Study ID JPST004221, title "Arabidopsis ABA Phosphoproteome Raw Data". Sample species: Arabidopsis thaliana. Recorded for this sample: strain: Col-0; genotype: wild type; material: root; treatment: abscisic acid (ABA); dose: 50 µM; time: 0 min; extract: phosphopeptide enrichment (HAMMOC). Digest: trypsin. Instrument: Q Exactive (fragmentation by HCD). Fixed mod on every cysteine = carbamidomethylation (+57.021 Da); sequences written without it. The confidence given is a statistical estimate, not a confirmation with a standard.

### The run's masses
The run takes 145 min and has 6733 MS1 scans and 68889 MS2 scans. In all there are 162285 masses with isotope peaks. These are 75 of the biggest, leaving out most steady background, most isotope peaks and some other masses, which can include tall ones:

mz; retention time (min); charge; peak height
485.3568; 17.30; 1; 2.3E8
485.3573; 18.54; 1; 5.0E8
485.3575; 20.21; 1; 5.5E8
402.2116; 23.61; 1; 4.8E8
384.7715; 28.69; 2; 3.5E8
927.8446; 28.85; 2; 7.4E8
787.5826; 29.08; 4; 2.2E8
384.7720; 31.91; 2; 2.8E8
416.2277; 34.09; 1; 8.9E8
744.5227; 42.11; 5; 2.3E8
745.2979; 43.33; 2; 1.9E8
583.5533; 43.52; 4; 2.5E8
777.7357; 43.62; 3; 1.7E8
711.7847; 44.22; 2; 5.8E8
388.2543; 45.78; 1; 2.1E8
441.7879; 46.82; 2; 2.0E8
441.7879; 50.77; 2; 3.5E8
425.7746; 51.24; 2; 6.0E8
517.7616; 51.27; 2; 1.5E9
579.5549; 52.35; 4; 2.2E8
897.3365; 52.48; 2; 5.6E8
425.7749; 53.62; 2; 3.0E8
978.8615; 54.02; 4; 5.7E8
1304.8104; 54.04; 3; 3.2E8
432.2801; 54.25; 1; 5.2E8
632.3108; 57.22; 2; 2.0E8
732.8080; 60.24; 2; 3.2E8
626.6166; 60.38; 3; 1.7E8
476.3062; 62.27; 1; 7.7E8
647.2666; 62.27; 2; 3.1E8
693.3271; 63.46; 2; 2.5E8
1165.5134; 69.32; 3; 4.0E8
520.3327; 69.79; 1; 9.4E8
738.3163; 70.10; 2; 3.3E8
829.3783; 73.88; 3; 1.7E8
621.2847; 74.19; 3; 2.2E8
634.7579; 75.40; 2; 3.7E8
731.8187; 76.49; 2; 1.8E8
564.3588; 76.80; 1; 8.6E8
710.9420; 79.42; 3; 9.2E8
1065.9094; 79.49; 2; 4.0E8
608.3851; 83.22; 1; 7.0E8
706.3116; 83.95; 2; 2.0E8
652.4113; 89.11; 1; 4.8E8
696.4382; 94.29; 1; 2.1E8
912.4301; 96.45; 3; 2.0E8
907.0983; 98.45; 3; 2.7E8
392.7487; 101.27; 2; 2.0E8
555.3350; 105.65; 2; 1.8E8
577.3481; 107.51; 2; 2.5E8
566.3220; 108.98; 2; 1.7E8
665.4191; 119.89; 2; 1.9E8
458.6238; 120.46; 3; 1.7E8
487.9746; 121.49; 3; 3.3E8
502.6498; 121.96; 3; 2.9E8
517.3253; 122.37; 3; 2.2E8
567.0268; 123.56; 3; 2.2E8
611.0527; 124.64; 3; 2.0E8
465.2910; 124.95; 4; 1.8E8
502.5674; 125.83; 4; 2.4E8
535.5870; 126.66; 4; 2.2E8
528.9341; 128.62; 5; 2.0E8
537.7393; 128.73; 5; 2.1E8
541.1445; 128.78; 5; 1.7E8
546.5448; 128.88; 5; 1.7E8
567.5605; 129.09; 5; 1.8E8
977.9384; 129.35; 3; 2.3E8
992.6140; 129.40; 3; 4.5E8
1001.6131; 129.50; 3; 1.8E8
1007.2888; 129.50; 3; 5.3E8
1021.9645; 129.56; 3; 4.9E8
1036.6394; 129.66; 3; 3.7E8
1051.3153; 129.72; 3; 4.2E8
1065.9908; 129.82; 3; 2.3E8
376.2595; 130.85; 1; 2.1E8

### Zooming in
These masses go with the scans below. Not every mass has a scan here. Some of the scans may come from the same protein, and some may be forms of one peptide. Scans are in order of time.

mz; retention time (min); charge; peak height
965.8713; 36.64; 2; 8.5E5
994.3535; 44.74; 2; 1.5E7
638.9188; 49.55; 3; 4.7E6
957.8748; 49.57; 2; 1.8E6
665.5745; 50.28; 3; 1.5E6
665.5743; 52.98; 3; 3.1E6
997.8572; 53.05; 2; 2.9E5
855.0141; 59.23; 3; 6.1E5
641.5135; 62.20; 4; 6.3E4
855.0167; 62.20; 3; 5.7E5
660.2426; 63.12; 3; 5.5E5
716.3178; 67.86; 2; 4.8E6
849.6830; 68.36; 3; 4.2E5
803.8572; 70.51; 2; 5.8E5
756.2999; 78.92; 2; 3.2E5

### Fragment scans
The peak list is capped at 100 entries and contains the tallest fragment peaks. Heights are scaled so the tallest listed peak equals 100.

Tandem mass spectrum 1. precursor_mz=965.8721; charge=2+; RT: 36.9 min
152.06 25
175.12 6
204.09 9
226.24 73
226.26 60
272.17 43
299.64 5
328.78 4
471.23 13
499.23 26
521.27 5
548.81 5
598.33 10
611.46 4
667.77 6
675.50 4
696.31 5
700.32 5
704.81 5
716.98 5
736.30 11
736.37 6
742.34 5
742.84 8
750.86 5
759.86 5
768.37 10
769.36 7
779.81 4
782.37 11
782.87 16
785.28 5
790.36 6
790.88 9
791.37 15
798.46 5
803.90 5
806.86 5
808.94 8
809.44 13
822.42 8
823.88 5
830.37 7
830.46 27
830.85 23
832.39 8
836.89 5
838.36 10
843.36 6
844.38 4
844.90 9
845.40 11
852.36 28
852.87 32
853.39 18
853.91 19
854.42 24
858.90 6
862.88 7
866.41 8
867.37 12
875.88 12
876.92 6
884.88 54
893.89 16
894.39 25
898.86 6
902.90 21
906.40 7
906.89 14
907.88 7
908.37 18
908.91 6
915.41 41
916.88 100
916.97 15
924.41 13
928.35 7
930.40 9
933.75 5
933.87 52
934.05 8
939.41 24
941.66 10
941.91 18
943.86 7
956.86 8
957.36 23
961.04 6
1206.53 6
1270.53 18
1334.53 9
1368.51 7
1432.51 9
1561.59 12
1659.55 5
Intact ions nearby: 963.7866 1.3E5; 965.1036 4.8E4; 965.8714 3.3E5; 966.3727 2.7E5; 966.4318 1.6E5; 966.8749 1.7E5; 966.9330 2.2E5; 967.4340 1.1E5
Proposed sequence: TPYHPM[Oxidation]M[Oxidation]DDDGSLS[Phospho]PR
Confidence: probable
Runners-up: n/a
Protein: Protein phosphatase inhibitor 2 (I-2, Q9LTK0)
Ions assigned: 175.12 (y1), 272.17 (y2), 471.23 (a4), 499.23 (b4), 598.33 (y6-H3PO4), 667.77 (y12-H3PO4++), 696.31 (y6), 736.30 (y13-H3PO4++), 785.28 (y13++), 916.88 (precursor-H3PO4++), 933.87 (precursor-CH4SO++), 956.86 (precursor-H2O++), 957.36 (precursor-NH3++), 1334.53 (y12-H3PO4), 1368.51 (y12-CH4SO), 1432.51 (y12), 1561.59 (b14-H3PO4), 1659.55 (b14)

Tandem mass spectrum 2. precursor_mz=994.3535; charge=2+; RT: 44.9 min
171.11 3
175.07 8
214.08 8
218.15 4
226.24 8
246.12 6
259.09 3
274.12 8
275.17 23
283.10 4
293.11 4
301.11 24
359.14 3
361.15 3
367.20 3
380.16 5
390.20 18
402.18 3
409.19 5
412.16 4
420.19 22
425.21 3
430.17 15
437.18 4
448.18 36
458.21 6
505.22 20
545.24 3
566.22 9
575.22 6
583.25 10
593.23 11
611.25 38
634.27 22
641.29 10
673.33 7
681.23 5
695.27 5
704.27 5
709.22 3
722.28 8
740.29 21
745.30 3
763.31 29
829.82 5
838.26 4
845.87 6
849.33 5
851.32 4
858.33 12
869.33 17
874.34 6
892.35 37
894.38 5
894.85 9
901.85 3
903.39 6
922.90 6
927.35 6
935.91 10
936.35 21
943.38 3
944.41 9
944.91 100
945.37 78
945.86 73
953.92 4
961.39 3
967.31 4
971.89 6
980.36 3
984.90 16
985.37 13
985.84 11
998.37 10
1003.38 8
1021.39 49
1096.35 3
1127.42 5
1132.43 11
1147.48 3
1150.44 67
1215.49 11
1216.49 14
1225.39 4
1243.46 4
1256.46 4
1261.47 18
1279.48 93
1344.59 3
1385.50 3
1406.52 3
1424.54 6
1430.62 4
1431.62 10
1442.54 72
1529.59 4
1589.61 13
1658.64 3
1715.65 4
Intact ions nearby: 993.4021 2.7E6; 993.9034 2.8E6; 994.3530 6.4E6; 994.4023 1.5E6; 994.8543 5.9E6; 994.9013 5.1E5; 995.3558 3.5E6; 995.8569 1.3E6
Proposed sequence: SSGS[Phospho]FYEEEEEEDDGAK
Confidence: confident
Runners-up: n/a
Protein: Protein phosphatase inhibitor 2 (I-2, Q9LTK0)
Ions assigned: 175.07 (b2), 214.08 (b3-H2O), 218.15 (y2), 259.09 (int EE), 275.17 (y3), 293.11 (int YE), 301.11 (b4-H3PO4), 390.20 (y4), 448.18 (b5-H3PO4), 505.22 (y5), 611.25 (b6-H3PO4), 634.27 (y6), 681.23 (a6), 709.22 (b6), 740.29 (b7-H3PO4), 745.30 (y7-H2O), 763.31 (y7), 829.82 (y14-H3PO4++), 838.26 (b7), 858.33 (y15-H3PO4++), 869.33 (b8-H3PO4), 874.34 (y8-H2O), 892.35 (y8), 901.85 (y16-H3PO4++), 967.31 (b8), 985.84 (precursor-NH3++), 998.37 (b9-H3PO4), 1003.38 (y9-H2O), 1021.39 (y9), 1096.35 (b9), 1127.42 (b10-H3PO4), 1132.43 (y10-H2O), 1150.44 (y10), 1225.39 (b10), 1256.46 (b11-H3PO4), 1261.47 (y11-H2O), 1279.48 (y11), 1385.50 (b12-H3PO4), 1424.54 (y12-H2O), 1442.54 (y12), 1589.61 (y13), 1658.64 (y14-H3PO4), 1715.65 (y15-H3PO4)

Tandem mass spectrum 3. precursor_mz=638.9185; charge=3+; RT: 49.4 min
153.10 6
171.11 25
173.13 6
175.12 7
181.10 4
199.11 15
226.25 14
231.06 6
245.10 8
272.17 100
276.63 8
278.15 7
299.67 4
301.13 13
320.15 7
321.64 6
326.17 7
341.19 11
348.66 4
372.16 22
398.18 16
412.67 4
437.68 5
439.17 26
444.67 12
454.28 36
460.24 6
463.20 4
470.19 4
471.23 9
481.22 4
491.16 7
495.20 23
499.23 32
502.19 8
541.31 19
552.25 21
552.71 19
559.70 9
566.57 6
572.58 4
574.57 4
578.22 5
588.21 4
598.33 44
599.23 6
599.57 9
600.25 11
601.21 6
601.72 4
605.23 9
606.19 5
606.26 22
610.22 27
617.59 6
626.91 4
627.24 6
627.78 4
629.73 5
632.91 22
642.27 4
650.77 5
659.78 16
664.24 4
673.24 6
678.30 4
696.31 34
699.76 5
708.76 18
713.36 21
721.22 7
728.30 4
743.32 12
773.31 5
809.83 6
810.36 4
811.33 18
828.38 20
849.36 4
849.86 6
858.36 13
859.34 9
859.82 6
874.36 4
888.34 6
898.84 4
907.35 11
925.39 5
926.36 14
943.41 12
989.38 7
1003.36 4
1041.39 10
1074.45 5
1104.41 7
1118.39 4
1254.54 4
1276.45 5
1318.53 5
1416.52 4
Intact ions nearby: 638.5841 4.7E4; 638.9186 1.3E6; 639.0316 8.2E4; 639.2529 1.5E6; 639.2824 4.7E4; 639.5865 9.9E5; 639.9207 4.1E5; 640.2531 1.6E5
Relative to scan 1, this peptide measures about 16.00 Da lighter. Recurring here: scan 1's b4, y1, y2 and y6. Moved by the same mass: scan 1's y12 to 1416.52.
Proposed sequence: TPYHPM[Oxidation]MDDDGSLS[Phospho]PR
Confidence: confident
Runners-up: n/a
Protein: Protein phosphatase inhibitor 2 (I-2, Q9LTK0)
Ions assigned: 171.11 (a2), 175.12 (y1), 181.10 (b2-H2O), 199.11 (b2), 231.06 (int DD), 245.10 (int PM[Oxidation]), 272.17 (y2), 276.63 (y4++), 299.67 (y6-H3PO4++), 301.13 (int YH), 320.15 (y5++), 341.19 (y3-H3PO4), 348.66 (y6++), 372.16 (b6++), 398.18 (int PYH), 437.68 (b7++), 439.17 (y3), 454.28 (y4-H3PO4), 471.23 (a4), 481.22 (b4-H2O), 491.16 (int PM[Oxidation]MD), 495.20 (b8++), 499.23 (b4), 541.31 (y5-H3PO4), 552.25 (y4), 552.71 (b9++), 598.33 (y6-H3PO4), 605.23 (y15+++), 606.19 (int PM[Oxidation]MDD), 606.26 (precursor-H3PO4+++), 610.22 (b10++), 617.59 (precursor-CH4SO+++), 629.73 (b11-H2O++), 632.91 (precursor-H2O+++), 642.27 (int PYHPM[Oxidation]), 659.78 (y12-H3PO4++), 673.24 (b12-H2O++), 678.30 (y6-H2O), 696.31 (y6), 699.76 (y12-H2O++), 708.76 (y12++), 713.36 (y7-H3PO4), 721.22 (int PM[Oxidation]MDDD), 728.30 (y13-H3PO4++), 743.32 (b6), 773.31 (b14-H3PO4++), 809.83 (y14-H3PO4++), 810.36 (b7-CH4SO), 811.33 (y7), 828.38 (y8-H3PO4), 858.36 (y15-H3PO4++), 874.36 (b7), 898.84 (y15-NH3++), 907.35 (y15++), 926.36 (y8), 943.41 (y9-H3PO4), 989.38 (b8), 1041.39 (y9), 1074.45 (y10-H3PO4), 1104.41 (b9), 1276.45 (b11), 1318.53 (y12-H3PO4), 1416.52 (y12)

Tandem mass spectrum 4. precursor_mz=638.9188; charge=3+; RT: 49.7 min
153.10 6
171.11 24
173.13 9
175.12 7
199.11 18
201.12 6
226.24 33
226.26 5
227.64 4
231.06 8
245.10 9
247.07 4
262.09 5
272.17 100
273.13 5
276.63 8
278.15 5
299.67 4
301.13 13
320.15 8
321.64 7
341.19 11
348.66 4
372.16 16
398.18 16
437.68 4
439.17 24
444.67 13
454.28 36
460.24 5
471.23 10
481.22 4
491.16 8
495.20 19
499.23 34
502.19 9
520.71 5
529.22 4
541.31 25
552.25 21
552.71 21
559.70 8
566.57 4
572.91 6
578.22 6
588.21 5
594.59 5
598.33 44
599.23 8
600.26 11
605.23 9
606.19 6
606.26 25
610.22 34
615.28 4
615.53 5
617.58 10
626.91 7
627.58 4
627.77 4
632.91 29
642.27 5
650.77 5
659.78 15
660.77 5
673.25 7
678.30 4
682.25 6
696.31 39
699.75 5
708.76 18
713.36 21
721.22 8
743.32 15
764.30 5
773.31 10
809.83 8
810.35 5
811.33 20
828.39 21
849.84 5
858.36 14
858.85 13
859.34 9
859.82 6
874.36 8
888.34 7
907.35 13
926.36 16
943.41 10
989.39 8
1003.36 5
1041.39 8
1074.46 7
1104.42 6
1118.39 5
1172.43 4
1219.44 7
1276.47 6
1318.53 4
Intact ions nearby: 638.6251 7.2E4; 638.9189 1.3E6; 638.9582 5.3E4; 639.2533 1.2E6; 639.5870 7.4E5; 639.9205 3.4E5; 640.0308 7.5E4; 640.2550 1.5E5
Same precursor as scan 3 and at about the same time. The peaks in common include that scan's y6, y6++, y7, y8, y9, y12++, y15++ and y15+++.
Proposed sequence: TPYHPM[Oxidation]MDDDGSLS[Phospho]PR
Confidence: confident
Runners-up: n/a
Protein: Protein phosphatase inhibitor 2 (I-2, Q9LTK0)
Ions assigned: 171.11 (a2), 173.13 (int SL-CO), 175.12 (y1), 199.11 (b2), 201.12 (int SL), 227.64 (y4-H3PO4++), 231.06 (int DD), 245.10 (int PM[Oxidation]), 247.07 (int MD), 272.17 (y2), 273.13 (int YH-CO), 276.63 (y4++), 299.67 (y6-H3PO4++), 301.13 (int YH), 320.15 (y5++), 341.19 (y3-H3PO4), 348.66 (y6++), 372.16 (b6++), 398.18 (int PYH), 437.68 (b7++), 439.17 (y3), 454.28 (y4-H3PO4), 471.23 (a4), 481.22 (b4-H2O), 491.16 (int PM[Oxidation]MD), 495.20 (b8++), 499.23 (b4), 541.31 (y5-H3PO4), 552.25 (y4), 552.71 (b9++), 598.33 (y6-H3PO4), 605.23 (y15+++), 606.19 (int PM[Oxidation]MDD), 606.26 (precursor-H3PO4+++), 610.22 (b10++), 617.58 (precursor-CH4SO+++), 632.91 (precursor-H2O+++), 642.27 (int PYHPM[Oxidation]), 659.78 (y12-H3PO4++), 673.25 (b12-H2O++), 678.30 (y6-H2O), 682.25 (b12++), 696.31 (y6), 699.75 (y12-H2O++), 708.76 (y12++), 713.36 (y7-H3PO4), 721.22 (int PM[Oxidation]MDDD), 743.32 (b6), 773.31 (b14-H3PO4++), 809.83 (y14-H3PO4++), 811.33 (y7), 828.39 (y8-H3PO4), 858.36 (y15-H3PO4++), 874.36 (b7), 907.35 (y15++), 926.36 (y8), 943.41 (y9-H3PO4), 989.39 (b8), 1041.39 (y9), 1074.46 (y10-H3PO4), 1104.42 (b9), 1172.43 (y10), 1219.44 (b10), 1276.47 (b11), 1318.53 (y12-H3PO4)

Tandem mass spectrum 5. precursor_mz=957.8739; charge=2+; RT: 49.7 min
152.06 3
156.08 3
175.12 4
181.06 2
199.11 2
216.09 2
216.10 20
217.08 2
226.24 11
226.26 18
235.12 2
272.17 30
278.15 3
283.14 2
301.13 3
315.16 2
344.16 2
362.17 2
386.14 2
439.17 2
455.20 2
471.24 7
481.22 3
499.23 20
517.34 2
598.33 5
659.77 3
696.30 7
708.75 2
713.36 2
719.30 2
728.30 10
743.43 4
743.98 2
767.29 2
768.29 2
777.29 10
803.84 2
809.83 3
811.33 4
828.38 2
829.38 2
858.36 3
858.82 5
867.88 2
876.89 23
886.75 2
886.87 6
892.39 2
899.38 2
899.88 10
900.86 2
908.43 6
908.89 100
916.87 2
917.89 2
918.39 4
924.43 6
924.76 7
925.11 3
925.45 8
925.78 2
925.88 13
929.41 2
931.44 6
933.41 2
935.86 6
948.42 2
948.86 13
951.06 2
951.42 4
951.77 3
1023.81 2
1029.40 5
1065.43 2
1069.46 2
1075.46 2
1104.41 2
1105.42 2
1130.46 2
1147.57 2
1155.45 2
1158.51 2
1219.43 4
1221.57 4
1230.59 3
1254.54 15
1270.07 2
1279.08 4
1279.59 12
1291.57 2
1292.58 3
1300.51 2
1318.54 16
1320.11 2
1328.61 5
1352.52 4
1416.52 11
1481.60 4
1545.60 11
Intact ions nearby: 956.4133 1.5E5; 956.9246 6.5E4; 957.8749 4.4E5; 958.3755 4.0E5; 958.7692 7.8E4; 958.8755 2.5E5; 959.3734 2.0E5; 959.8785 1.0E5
The same neutral mass as scan 3, at another charge and at about the same time. A modification may sit on another residue here, which would move the fragments between the two sites. Shared peaks include that scan's b9, y1, y2, y3, y6, y7, y12 and y12++.
Proposed sequence: TPYHPMM[Oxidation]DDDGSLS[Phospho]PR
Confidence: possible
Runners-up: TPYHPM[Oxidation]MDDDGSLS[Phospho]PR (possible)
Protein: Protein phosphatase inhibitor 2 (I-2, Q9LTK0)
Ions assigned for the first candidate: 175.12 (y1), 199.11 (b2), 235.12 (int HP), 272.17 (y2), 301.13 (int YH), 344.16 (b3-H2O), 362.17 (b3), 439.17 (y3), 471.24 (a4), 481.22 (b4-H2O), 499.23 (b4), 598.33 (y6-H3PO4), 659.77 (y12-H3PO4++), 696.30 (y6), 708.75 (y12++), 713.36 (y7-H3PO4), 728.30 (y13-H3PO4++), 768.29 (y13-H2O++), 777.29 (y13++), 809.83 (y14-H3PO4++), 811.33 (y7), 828.38 (y8-H3PO4), 829.38 (y8-H3PO4 13C), 858.36 (y15-H3PO4++), 858.82 (y14++), 908.89 (precursor-H3PO4++), 925.88 (precursor-CH4SO++), 948.86 (precursor-H2O++), 1104.41 (b9), 1105.42 (b9 13C), 1219.43 (b10), 1318.54 (y12-H3PO4), 1352.52 (y12-CH4SO), 1416.52 (y12), 1545.60 (b14-H3PO4)

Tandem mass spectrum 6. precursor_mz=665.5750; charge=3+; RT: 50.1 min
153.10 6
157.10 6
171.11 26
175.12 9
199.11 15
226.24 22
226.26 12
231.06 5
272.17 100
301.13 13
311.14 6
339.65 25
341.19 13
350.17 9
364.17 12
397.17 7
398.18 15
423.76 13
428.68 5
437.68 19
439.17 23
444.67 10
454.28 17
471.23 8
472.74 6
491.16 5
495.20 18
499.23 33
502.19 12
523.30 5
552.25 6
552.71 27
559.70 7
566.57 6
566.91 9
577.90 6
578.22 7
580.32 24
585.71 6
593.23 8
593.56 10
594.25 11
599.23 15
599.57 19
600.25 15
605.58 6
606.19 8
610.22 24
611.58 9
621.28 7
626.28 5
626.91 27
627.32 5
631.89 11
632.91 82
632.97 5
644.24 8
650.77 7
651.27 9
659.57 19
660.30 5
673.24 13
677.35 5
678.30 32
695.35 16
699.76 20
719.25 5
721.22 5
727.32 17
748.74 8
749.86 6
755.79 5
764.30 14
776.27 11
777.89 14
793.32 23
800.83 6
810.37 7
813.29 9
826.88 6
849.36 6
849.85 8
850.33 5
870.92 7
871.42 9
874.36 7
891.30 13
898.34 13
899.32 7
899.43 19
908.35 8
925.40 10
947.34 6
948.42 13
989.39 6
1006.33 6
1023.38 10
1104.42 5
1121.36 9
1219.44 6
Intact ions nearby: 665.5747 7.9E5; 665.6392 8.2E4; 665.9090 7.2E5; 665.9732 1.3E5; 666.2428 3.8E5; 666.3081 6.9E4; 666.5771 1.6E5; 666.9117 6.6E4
Against scan 1, this peptide measures about 63.97 Da heavier. Shared peaks include scan 1's b4, y1 and y2.
Proposed sequence: TPYHPMM[Oxidation]DDDGS[Phospho]LS[Phospho]PR
Confidence: confident
Runners-up: n/a
Protein: Protein phosphatase inhibitor 2 (I-2, Q9LTK0)
Ions assigned: 171.11 (a2), 175.12 (y1), 199.11 (b2), 231.06 (int DD), 272.17 (y2), 301.13 (int YH), 311.14 (y5-H3PO4++), 339.65 (y6-H3PO4++), 341.19 (y3-H3PO4), 364.17 (b6++), 397.17 (y7-H3PO4++), 398.18 (int PYH), 428.68 (b7-H2O++), 437.68 (b7++), 439.17 (y3), 454.28 (y4-H3PO4), 471.23 (a4), 491.16 (int PMM[Oxidation]D), 495.20 (b8++), 499.23 (b4), 552.25 (y4), 552.71 (b9++), 585.71 (y10-H3PO4++), 606.19 (int PMM[Oxidation]DD), 610.22 (b10++), 621.28 (y5-H3PO4), 626.28 (int PYHPM), 631.89 (y15+++), 632.91 (precursor-H3PO4+++), 644.24 (precursor-CH4SO+++), 659.57 (precursor-H2O+++), 673.24 (b12-H3PO4++), 678.30 (y6-H3PO4), 699.76 (y12-H3PO4++), 719.25 (y5), 721.22 (int PMM[Oxidation]DDD), 727.32 (b6), 748.74 (y12++), 776.27 (y6), 793.32 (y7-H3PO4), 813.29 (b14-H3PO4++), 874.36 (b7), 891.30 (y7), 898.34 (y15-H3PO4++), 908.35 (y8-H3PO4), 947.34 (y15++), 989.39 (b8), 1006.33 (y8), 1023.38 (y9-H3PO4), 1104.42 (b9), 1121.36 (y9), 1219.44 (b10)

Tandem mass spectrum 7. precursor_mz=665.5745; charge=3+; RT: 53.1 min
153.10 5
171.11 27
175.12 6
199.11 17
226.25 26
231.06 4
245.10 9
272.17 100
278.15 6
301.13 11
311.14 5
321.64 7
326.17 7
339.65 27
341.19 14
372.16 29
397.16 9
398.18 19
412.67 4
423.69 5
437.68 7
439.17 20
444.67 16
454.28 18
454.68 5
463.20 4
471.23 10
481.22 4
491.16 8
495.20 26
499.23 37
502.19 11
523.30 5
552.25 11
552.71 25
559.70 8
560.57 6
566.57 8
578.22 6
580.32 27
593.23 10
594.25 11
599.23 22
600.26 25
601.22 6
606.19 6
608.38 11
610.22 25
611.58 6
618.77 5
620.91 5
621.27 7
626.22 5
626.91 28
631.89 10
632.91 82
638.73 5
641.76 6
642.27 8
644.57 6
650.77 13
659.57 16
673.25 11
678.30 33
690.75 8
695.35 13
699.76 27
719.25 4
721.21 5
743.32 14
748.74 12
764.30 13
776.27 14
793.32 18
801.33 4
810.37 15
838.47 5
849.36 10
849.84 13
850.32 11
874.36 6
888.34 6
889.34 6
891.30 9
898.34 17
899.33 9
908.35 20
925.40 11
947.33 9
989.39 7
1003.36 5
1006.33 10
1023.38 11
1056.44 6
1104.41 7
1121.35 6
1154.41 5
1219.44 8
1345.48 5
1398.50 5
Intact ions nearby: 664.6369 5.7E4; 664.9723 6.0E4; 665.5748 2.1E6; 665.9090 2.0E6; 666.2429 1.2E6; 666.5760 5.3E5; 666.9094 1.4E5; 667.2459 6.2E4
The same precursor as scan 6, but 3 min later. A modification may sit on another residue here, which would move the fragments between the two sites. The peaks in common include that scan's y5, y6, y7, y8, y9, y12++, y15++ and y15+++.
Proposed sequence: TPYHPM[Oxidation]MDDDGS[Phospho]LS[Phospho]PR
Confidence: confident
Runners-up: n/a
Protein: Protein phosphatase inhibitor 2 (I-2, Q9LTK0)
Ions assigned: 171.11 (a2), 175.12 (y1), 199.11 (b2), 231.06 (int DD), 245.10 (int PM[Oxidation]), 272.17 (y2), 301.13 (int YH), 311.14 (y5-H3PO4++), 339.65 (y6-H3PO4++), 341.19 (y3-H3PO4), 372.16 (b6++), 397.16 (y7-H3PO4++), 398.18 (int PYH), 437.68 (b7++), 439.17 (y3), 454.28 (y4-H3PO4), 454.68 (y8-H3PO4++), 471.23 (a4), 481.22 (b4-H2O), 491.16 (int PM[Oxidation]MD), 495.20 (b8++), 499.23 (b4), 552.25 (y4), 552.71 (b9++), 601.22 (b10-H2O++), 606.19 (int PM[Oxidation]MDD), 610.22 (b10++), 621.27 (y5-H3PO4), 631.89 (y15+++), 632.91 (precursor-H3PO4+++), 638.73 (b11++), 642.27 (int PYHPM[Oxidation]), 659.57 (precursor-H2O+++), 673.25 (b12-H3PO4++), 678.30 (y6-H3PO4), 699.76 (y12-H3PO4++), 719.25 (y5), 721.21 (int PM[Oxidation]MDDD), 743.32 (b6), 748.74 (y12++), 776.27 (y6), 793.32 (y7-H3PO4), 874.36 (b7), 891.30 (y7), 898.34 (y15-H3PO4++), 908.35 (y8-H3PO4), 947.33 (y15++), 989.39 (b8), 1006.33 (y8), 1023.38 (y9-H3PO4), 1104.41 (b9), 1121.35 (y9), 1154.41 (y10-H3PO4), 1219.44 (b10), 1345.48 (b12-H3PO4), 1398.50 (y12-H3PO4)

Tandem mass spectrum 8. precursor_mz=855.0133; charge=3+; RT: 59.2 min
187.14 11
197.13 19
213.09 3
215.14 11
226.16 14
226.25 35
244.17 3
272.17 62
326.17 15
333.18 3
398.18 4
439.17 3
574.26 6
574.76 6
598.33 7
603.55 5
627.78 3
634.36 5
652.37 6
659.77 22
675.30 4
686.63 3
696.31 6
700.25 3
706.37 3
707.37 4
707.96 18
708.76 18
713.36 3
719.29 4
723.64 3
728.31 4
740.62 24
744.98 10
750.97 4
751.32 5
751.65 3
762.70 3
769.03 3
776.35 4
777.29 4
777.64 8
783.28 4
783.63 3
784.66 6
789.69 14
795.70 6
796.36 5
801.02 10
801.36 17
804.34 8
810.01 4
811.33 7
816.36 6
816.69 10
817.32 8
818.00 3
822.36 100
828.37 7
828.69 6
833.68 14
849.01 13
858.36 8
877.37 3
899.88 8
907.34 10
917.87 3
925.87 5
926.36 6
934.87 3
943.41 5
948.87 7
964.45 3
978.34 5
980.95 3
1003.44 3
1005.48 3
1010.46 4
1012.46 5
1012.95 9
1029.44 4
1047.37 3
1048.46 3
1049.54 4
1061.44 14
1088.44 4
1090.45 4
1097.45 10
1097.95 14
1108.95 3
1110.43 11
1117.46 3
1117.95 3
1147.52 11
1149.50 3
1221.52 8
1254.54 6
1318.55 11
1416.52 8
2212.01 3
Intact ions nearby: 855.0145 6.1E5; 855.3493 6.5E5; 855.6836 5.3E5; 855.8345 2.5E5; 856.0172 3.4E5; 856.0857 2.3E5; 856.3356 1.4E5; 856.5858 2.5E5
Compared with scan 4, the neutral mass is about 648.28 Da heavier. The peaks in common include scan 4's y2, y3, y6, y7, y8, y12++ and y15++. Shifted by that mass: scan 4's b4 to 1147.52 (b9 here).
Proposed sequence: ITEPKT[Phospho]PYHPMM[Oxidation]DDDGSLS[Phospho]PR
Confidence: probable
Runners-up: ITEPKT[Phospho]PYHPM[Oxidation]MDDDGSLS[Phospho]PR (unlikely)
Protein: Protein phosphatase inhibitor 2 (I-2, Q9LTK0)
Ions assigned for the first candidate: 187.14 (a2), 197.13 (b2-H2O), 215.14 (b2), 226.16 (int PK), 272.17 (y2), 326.17 (b3-H2O), 398.18 (int PYH), 439.17 (y3), 574.26 (b9++), 574.76 (b9++ 13C), 598.33 (y6-H3PO4), 652.37 (b6-H3PO4), 659.77 (y12-H3PO4++), 696.31 (y6), 700.25 (y12-NH3++), 708.76 (y12++), 713.36 (y7-H3PO4), 728.31 (y13-H3PO4++), 740.62 (y18+++), 777.29 (y13++), 783.63 (y19+++), 804.34 (int PKT[Phospho]PYH), 811.33 (y7), 817.32 (y20+++), 822.36 (precursor-H3PO4+++), 833.68 (precursor-CH4SO+++), 849.01 (precursor-H2O+++), 858.36 (y15-H3PO4++), 907.34 (y15++), 925.87 (b15-NH3++), 926.36 (y8), 943.41 (y9-H3PO4), 948.87 (y16-H3PO4++), 1010.46 (b8), 1049.54 (b9-H3PO4), 1061.44 (y18-H3PO4++), 1090.45 (y10-H3PO4), 1097.45 (b19-H3PO4++), 1097.95 (b19-H3PO4++ 13C), 1110.43 (y18++), 1147.52 (b9), 1318.55 (y12-H3PO4), 1416.52 (y12)

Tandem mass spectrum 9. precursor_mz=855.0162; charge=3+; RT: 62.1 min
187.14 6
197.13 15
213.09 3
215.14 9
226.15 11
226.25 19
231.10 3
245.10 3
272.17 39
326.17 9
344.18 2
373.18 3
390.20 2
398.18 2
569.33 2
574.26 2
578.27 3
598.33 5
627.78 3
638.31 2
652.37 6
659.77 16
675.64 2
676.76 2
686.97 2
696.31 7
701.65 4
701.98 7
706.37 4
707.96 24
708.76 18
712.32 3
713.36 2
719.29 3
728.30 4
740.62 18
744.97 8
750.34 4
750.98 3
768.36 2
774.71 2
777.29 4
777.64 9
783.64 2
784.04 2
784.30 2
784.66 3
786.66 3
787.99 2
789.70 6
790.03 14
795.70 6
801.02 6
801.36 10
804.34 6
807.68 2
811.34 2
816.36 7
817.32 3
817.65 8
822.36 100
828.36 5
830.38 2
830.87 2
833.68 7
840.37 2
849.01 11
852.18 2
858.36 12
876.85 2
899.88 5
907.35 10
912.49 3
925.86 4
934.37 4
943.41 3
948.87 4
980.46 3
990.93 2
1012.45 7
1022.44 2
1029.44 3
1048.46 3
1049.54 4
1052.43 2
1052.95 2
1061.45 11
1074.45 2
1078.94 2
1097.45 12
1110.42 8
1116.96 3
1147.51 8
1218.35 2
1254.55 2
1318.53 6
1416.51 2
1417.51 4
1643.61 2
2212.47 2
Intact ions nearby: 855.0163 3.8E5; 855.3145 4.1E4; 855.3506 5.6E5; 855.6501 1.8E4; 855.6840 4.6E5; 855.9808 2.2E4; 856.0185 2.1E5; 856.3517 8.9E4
Same precursor as scan 8, but 3 min later. A modification may sit on another residue here, which would move the fragments between the two sites. The peaks in common include that scan's y12, y12++, y13++, y15++, y18++, y18+++, y19+++ and y20+++.
Proposed sequence: ITEPKT[Phospho]PYHPM[Oxidation]MDDDGSLS[Phospho]PR
Confidence: probable
Runners-up: n/a
Protein: Protein phosphatase inhibitor 2 (I-2, Q9LTK0)
Ions assigned: 187.14 (a2), 197.13 (b2-H2O), 213.09 (int TE-H2O), 215.14 (b2), 226.15 (int PK), 231.10 (int TE), 245.10 (int PM[Oxidation]), 272.17 (y2), 326.17 (b3-H2O), 344.18 (b3), 398.18 (int PYH), 569.33 (b5), 574.26 (b9++), 598.33 (y6-H3PO4), 652.37 (b6-H3PO4), 659.77 (y12-H3PO4++), 676.76 (y12-CH4SO++), 696.31 (y6), 708.76 (y12++), 713.36 (y7-H3PO4), 728.30 (y13-H3PO4++), 740.62 (y18+++), 750.34 (b6), 777.29 (y13++), 783.64 (y19+++), 804.34 (int PKT[Phospho]PYH), 811.34 (y7), 817.32 (y20+++), 822.36 (precursor-H3PO4+++), 833.68 (precursor-CH4SO+++), 849.01 (precursor-H2O+++), 858.36 (y15-H3PO4++), 876.85 (b14++), 907.35 (y15++), 912.49 (b8-H3PO4), 925.86 (b15-NH3++), 934.37 (b15++), 943.41 (y9-H3PO4), 948.87 (y16-H3PO4++), 1049.54 (b9-H3PO4), 1061.45 (y18-H3PO4++), 1074.45 (y10-H3PO4), 1097.45 (b19-H3PO4++), 1110.42 (y18++), 1147.51 (b9), 1318.53 (y12-H3PO4), 1416.51 (y12)

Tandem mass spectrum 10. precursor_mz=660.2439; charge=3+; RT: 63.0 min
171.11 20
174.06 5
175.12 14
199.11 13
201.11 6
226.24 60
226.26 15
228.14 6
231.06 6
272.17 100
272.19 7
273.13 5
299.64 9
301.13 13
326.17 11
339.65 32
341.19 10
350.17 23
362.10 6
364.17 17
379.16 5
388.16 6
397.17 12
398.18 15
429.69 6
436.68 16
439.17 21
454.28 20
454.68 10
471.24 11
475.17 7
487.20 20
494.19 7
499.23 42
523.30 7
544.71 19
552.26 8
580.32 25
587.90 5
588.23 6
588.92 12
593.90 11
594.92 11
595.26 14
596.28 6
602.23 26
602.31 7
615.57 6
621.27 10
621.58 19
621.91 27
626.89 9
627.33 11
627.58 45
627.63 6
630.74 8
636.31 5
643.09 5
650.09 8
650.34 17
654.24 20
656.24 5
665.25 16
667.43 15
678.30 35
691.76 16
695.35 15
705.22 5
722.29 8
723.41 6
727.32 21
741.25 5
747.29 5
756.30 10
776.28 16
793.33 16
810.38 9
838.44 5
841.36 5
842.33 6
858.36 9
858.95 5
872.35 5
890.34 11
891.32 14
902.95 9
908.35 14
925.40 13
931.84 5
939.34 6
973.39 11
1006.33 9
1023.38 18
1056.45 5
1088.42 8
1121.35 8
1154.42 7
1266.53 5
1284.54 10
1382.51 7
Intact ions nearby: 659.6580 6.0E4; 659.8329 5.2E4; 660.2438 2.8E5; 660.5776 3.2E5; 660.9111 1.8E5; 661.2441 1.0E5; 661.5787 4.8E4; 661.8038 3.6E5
Against scan 7, this peptide measures about 15.99 Da lighter. Shared peaks include that scan's b4, y1, y2, y3, y4, y6, y8 and y9. Moved by the same mass, divided by the ion's charge: scan 7's b6 to 727.32, b6++ to 364.17, b7 to 858.36, b7++ to 429.69, b8 to 973.39.
Proposed sequence: TPYHPMMDDDGS[Phospho]LS[Phospho]PR
Confidence: confident
Runners-up: n/a
Protein: Protein phosphatase inhibitor 2 (I-2, Q9LTK0)
Ions assigned: 171.11 (a2), 175.12 (y1), 199.11 (b2), 231.06 (int DD), 272.17 (y2), 273.13 (int YH-CO), 301.13 (int YH), 339.65 (y6-H3PO4++), 341.19 (y3-H3PO4), 362.10 (int MDD), 364.17 (b6++), 397.17 (y7-H3PO4++), 398.18 (int PYH), 429.69 (b7++), 439.17 (y3), 454.28 (y4-H3PO4), 454.68 (y8-H3PO4++), 471.24 (a4), 475.17 (int PMMD), 487.20 (b8++), 499.23 (b4), 544.71 (b9++), 552.26 (y4), 596.28 (b5), 602.23 (b10++), 621.27 (y5-H3PO4), 627.58 (precursor-H3PO4+++), 630.74 (b11++), 654.24 (precursor-H2O+++), 665.25 (b12-H3PO4++), 678.30 (y6-H3PO4), 691.76 (y12-H3PO4++), 705.22 (int PMMDDD), 727.32 (b6), 776.28 (y6), 793.33 (y7-H3PO4), 858.36 (b7), 890.34 (y15-H3PO4++), 908.35 (y8-H3PO4), 939.34 (y15++), 973.39 (b8), 1006.33 (y8), 1023.38 (y9-H3PO4), 1088.42 (b9), 1121.35 (y9), 1154.42 (y10-H3PO4), 1382.51 (y12-H3PO4)

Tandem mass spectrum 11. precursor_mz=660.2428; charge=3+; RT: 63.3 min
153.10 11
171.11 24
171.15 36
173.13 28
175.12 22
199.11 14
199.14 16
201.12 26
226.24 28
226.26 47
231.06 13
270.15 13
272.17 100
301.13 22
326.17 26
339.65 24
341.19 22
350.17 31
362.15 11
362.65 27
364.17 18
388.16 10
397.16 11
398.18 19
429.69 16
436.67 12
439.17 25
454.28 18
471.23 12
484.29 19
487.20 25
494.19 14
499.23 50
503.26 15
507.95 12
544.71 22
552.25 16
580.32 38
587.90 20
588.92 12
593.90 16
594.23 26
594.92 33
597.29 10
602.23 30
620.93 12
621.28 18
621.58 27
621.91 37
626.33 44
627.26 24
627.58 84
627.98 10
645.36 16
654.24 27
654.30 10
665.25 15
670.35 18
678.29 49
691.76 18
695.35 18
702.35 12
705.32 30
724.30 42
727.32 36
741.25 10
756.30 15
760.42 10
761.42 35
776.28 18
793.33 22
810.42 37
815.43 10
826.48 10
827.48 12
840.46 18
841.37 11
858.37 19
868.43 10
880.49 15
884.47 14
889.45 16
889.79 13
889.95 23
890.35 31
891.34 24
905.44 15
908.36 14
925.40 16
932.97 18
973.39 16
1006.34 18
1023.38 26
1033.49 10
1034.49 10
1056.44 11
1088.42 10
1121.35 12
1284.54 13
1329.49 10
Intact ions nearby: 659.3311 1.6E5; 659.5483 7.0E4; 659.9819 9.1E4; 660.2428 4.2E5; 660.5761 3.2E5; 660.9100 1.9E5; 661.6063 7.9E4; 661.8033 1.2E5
Same precursor as scan 10 and at about the same time. The peaks in common include scan 10's b10++, y1, y2, y3, y4, y6, y8 and y9.
Proposed sequence: TPYHPMMDDDGS[Phospho]LS[Phospho]PR
Confidence: confident
Runners-up: n/a
Protein: Protein phosphatase inhibitor 2 (I-2, Q9LTK0)
Ions assigned: 171.11 (a2), 175.12 (y1), 199.11 (b2), 231.06 (int DD), 272.17 (y2), 301.13 (int YH), 339.65 (y6-H3PO4++), 341.19 (y3-H3PO4), 364.17 (b6++), 397.16 (y7-H3PO4++), 398.18 (int PYH), 429.69 (b7++), 439.17 (y3), 454.28 (y4-H3PO4), 471.23 (a4), 487.20 (b8++), 499.23 (b4), 544.71 (b9++), 552.25 (y4), 602.23 (b10++), 621.28 (y5-H3PO4), 627.58 (precursor-H3PO4+++), 654.24 (precursor-H2O+++), 665.25 (b12-H3PO4++), 678.29 (y6-H3PO4), 691.76 (y12-H3PO4++), 727.32 (b6), 776.28 (y6), 793.33 (y7-H3PO4), 858.37 (b7), 890.35 (y15-H3PO4++), 908.36 (y8-H3PO4), 973.39 (b8), 1006.34 (y8), 1023.38 (y9-H3PO4), 1088.42 (b9), 1121.35 (y9), 1329.49 (b12-H3PO4)

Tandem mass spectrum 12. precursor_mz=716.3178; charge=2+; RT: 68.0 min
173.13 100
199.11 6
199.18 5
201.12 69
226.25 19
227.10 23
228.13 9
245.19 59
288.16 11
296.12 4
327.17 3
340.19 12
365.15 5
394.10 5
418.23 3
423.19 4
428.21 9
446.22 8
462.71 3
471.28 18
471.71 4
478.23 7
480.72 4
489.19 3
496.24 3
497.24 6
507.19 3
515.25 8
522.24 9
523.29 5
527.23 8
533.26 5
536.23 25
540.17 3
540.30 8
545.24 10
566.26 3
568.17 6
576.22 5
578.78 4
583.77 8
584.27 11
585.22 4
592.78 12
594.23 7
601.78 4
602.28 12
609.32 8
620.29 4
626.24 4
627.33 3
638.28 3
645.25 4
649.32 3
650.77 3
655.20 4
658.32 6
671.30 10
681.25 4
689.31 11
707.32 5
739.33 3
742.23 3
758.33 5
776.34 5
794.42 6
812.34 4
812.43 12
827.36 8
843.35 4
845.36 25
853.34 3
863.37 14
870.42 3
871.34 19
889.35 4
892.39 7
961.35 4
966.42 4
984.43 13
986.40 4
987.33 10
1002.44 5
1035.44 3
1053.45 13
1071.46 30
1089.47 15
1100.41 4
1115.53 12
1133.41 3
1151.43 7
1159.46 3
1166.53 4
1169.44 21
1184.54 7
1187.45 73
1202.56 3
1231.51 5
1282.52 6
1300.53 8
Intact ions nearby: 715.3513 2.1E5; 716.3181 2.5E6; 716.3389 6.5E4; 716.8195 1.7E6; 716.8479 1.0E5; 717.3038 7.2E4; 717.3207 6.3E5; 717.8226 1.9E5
Proposed sequence: TVSGTSSSSS[Phospho]PELI
Confidence: probable
Runners-up: n/a
Protein: Protein phosphatase inhibitor 2 (I-2, Q9LTK0)
Ions assigned: 173.13 (a2), 199.11 (int PE-CO), 201.12 (b2), 227.10 (int PE), 245.19 (y2), 288.16 (b3), 327.17 (b4-H2O), 340.19 (int PEL), 394.10 (int S[Phospho]PE), 418.23 (a5), 428.21 (b5-H2O), 446.22 (b5), 471.28 (y4), 515.25 (b6-H2O), 533.26 (b6), 540.30 (y5-H3PO4), 602.28 (b7-H2O), 620.29 (b7), 627.33 (y6-H3PO4), 638.28 (y5), 689.31 (b8-H2O), 707.32 (b8), 776.34 (b9-H2O), 812.34 (y7), 863.37 (b10-H3PO4), 961.35 (b10), 986.40 (y9), 1089.47 (b12-H3PO4), 1159.46 (a12), 1169.44 (b12-H2O), 1187.45 (b12), 1202.56 (b13-H3PO4), 1231.51 (y12), 1282.52 (b13-H2O), 1300.53 (b13)

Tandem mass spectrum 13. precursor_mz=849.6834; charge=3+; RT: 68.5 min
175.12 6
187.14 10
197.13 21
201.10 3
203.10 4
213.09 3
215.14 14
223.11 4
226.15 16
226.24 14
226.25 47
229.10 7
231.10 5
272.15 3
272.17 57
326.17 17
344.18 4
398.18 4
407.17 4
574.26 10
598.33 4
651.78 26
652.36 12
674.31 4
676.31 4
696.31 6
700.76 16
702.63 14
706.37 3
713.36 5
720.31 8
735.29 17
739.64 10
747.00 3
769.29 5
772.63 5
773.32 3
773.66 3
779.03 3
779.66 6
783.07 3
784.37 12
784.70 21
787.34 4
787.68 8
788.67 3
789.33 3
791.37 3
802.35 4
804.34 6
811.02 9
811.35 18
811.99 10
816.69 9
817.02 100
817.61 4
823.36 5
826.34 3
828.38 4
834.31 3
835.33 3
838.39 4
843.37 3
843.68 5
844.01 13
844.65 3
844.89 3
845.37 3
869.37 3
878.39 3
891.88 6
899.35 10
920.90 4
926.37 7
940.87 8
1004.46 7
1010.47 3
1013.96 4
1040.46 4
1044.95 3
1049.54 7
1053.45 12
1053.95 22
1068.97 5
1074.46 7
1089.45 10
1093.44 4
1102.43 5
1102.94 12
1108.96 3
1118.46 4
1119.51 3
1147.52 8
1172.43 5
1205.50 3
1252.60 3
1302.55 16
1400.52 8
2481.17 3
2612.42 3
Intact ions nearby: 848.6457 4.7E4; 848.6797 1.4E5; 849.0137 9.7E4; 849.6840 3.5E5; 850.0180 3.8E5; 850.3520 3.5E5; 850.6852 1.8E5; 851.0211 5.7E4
Relative to scan 8, the neutral mass is about 15.99 Da lighter. Recurring here: that scan's b2, b8, b9, b9++, y2, y6 and y8. Shifted by that mass, divided by the ion's charge: scan 8's y12 to 1400.52, y12++ to 700.76, y13++ to 769.29, y15++ to 899.35, y18++ to 1102.43.
Proposed sequence: ITEPKT[Phospho]PYHPMMDDDGSLS[Phospho]PR
Confidence: probable
Runners-up: ITEPKT[Phospho]PYHPMMDDDGS[Phospho]LSPR (unlikely)
Protein: Protein phosphatase inhibitor 2 (I-2, Q9LTK0)
Ions assigned for the first candidate: 175.12 (y1), 187.14 (a2), 197.13 (b2-H2O), 201.10 (int PM-CO), 203.10 (int TE-CO), 213.09 (int TE-H2O), 215.14 (b2), 226.15 (int PK), 229.10 (int PM), 231.10 (int TE), 272.17 (y2), 326.17 (b3-H2O), 344.18 (b3), 398.18 (int PYH), 407.17 (int PKT[Phospho]), 574.26 (b9++), 598.33 (y6-H3PO4), 651.78 (y12-H3PO4++), 652.36 (b6-H3PO4), 696.31 (y6), 700.76 (y12++), 713.36 (y7-H3PO4), 720.31 (y13-H3PO4++), 735.29 (y18+++), 769.29 (y13++), 804.34 (int PKT[Phospho]PYH), 811.99 (y20+++), 817.02 (precursor-H3PO4+++), 828.38 (y8-H3PO4), 843.68 (precursor-H2O+++), 844.01 (precursor-NH3+++), 899.35 (y15++), 926.37 (y8), 940.87 (y16-H3PO4++), 1010.47 (b8), 1049.54 (b9-H3PO4), 1053.45 (y18-H3PO4++), 1053.95 (y18-H3PO4++ 13C), 1074.46 (y10-H3PO4), 1089.45 (b19-H3PO4++), 1093.44 (y18-H2O++), 1102.43 (y18++), 1102.94 (y18++ 13C), 1147.52 (b9), 1172.43 (y10), 1205.50 (y11-H3PO4), 1302.55 (y12-H3PO4), 1400.52 (y12)

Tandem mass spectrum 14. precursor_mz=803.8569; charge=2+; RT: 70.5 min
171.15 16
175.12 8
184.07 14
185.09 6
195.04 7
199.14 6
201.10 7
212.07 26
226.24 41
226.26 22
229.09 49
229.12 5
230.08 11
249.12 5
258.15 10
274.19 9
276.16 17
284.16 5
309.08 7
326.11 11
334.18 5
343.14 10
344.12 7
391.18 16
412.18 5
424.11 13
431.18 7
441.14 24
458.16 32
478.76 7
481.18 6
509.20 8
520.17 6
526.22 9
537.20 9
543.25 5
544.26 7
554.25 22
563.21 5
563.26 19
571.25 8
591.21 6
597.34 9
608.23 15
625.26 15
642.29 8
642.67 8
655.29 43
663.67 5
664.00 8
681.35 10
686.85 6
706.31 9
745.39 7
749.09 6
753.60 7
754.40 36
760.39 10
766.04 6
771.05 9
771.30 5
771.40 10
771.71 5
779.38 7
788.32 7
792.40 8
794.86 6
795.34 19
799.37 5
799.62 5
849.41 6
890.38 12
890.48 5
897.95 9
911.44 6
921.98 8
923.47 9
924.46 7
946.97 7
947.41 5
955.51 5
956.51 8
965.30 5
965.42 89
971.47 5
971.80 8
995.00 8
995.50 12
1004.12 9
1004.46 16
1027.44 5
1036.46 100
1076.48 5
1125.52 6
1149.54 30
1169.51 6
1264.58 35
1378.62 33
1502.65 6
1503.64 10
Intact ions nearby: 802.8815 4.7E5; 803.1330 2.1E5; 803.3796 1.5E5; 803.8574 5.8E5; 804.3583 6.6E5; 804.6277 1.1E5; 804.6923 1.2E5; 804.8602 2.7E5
Proposed sequence: NNNDLAYFTYDEK
Confidence: confident
Runners-up: n/a
Protein: E3 ubiquitin-protein ligase CSU1 (CSU1, Q9SY88)
Ions assigned: 201.10 (a2), 212.07 (b2-NH3), 229.09 (b2), 229.12 (int DL), 230.08 (int ND), 249.12 (int FT), 258.15 (y2-H2O), 276.16 (y2), 326.11 (b3-NH3), 343.14 (b3), 344.12 (int NND), 391.18 (y3), 412.18 (int YFT), 441.14 (b4-NH3), 458.16 (b4), 543.25 (a5), 554.25 (y4), 571.25 (b5), 625.26 (b6-NH3), 642.29 (b6), 655.29 (y5), 788.32 (b7-NH3), 794.86 (precursor-H2O++), 795.34 (precursor-NH3++), 947.41 (y7-H2O), 965.42 (y7), 1036.46 (y8), 1149.54 (y9), 1264.58 (y10), 1378.62 (y11)

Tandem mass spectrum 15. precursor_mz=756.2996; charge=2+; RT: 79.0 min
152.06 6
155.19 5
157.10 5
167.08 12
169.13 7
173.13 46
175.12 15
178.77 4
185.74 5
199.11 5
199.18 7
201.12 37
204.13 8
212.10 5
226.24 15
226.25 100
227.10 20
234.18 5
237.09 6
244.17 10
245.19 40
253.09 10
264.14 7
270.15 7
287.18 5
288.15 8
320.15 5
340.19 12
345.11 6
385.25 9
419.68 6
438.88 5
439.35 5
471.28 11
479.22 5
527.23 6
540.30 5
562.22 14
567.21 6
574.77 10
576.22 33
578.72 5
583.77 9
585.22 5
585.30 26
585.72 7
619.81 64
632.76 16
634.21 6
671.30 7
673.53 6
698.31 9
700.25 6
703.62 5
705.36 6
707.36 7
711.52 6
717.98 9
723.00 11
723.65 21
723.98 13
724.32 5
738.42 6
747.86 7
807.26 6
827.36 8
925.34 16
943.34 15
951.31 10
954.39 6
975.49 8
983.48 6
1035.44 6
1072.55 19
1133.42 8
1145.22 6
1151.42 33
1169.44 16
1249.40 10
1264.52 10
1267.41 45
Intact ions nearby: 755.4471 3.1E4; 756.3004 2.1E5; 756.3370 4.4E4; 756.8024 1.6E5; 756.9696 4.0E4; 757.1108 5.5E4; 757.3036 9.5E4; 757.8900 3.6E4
Proposed sequence: TVSGTS[Phospho]SSSS[Phospho]PELI
Confidence: unlikely
Runners-up: TVSGTSS[Phospho]SSS[Phospho]PELI (unlikely); TVSGT[Phospho]SSSSS[Phospho]PELI (unlikely); TVSGTSSSS[Phospho]S[Phospho]PELI (unlikely)
Protein: Protein phosphatase inhibitor 2 (I-2, Q9LTK0), if the peptide is right
Ions assigned for the first candidate: 173.13 (a2), 201.12 (b2), 245.19 (y2), 270.15 (b3-H2O), 288.15 (b3), 340.19 (int PEL), 471.28 (y4), 540.30 (y5-H3PO4), 700.25 (b7), 943.34 (b10-H3PO4), 1169.44 (b12-H3PO4), 1249.40 (b12-H2O), 1267.41 (b12)

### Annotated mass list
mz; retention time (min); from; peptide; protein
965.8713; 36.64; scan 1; TPYHPM[Oxidation]M[Oxidation]DDDGSLS[Phospho]PR; I-2
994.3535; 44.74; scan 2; SSGS[Phospho]FYEEEEEEDDGAK; I-2
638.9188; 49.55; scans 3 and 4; TPYHPM[Oxidation]MDDDGSLS[Phospho]PR; I-2
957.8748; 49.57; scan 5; TPYHPMM[Oxidation]DDDGSLS[Phospho]PR (site uncertain); I-2
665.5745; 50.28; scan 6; TPYHPMM[Oxidation]DDDGS[Phospho]LS[Phospho]PR; I-2
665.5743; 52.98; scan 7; TPYHPM[Oxidation]MDDDGS[Phospho]LS[Phospho]PR; I-2
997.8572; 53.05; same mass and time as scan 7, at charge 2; TPYHPM[Oxidation]MDDDGS[Phospho]LS[Phospho]PR; I-2
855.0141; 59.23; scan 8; ITEPKT[Phospho]PYHPMM[Oxidation]DDDGSLS[Phospho]PR (site uncertain); I-2
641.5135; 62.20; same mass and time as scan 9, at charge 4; ITEPKT[Phospho]PYHPM[Oxidation]MDDDGSLS[Phospho]PR; I-2
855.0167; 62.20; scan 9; ITEPKT[Phospho]PYHPM[Oxidation]MDDDGSLS[Phospho]PR; I-2
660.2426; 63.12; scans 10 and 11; TPYHPMMDDDGS[Phospho]LS[Phospho]PR; I-2
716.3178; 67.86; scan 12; TVSGTSSSSS[Phospho]PELI; I-2
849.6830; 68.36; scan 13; ITEPKT[Phospho]PYHPMMDDDGSLS[Phospho]PR (site uncertain); I-2
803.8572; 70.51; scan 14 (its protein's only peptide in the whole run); NNNDLAYFTYDEK; CSU1 (rests on one peptide)
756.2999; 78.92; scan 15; TVSGTS[Phospho]SSSS[Phospho]PELI (only a guess); I-2, if the peptide is right

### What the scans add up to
- Scans 1, 2, 3, 4, 5, 6, 7, 8, 9, 10, 11, 12 and 13: 4 peptides of Protein phosphatase inhibitor 2 (I-2, Q9LTK0). These scans cover residues 29-49, 137-153 and 178-191 of its 191 residues. Scan 15 may belong here too.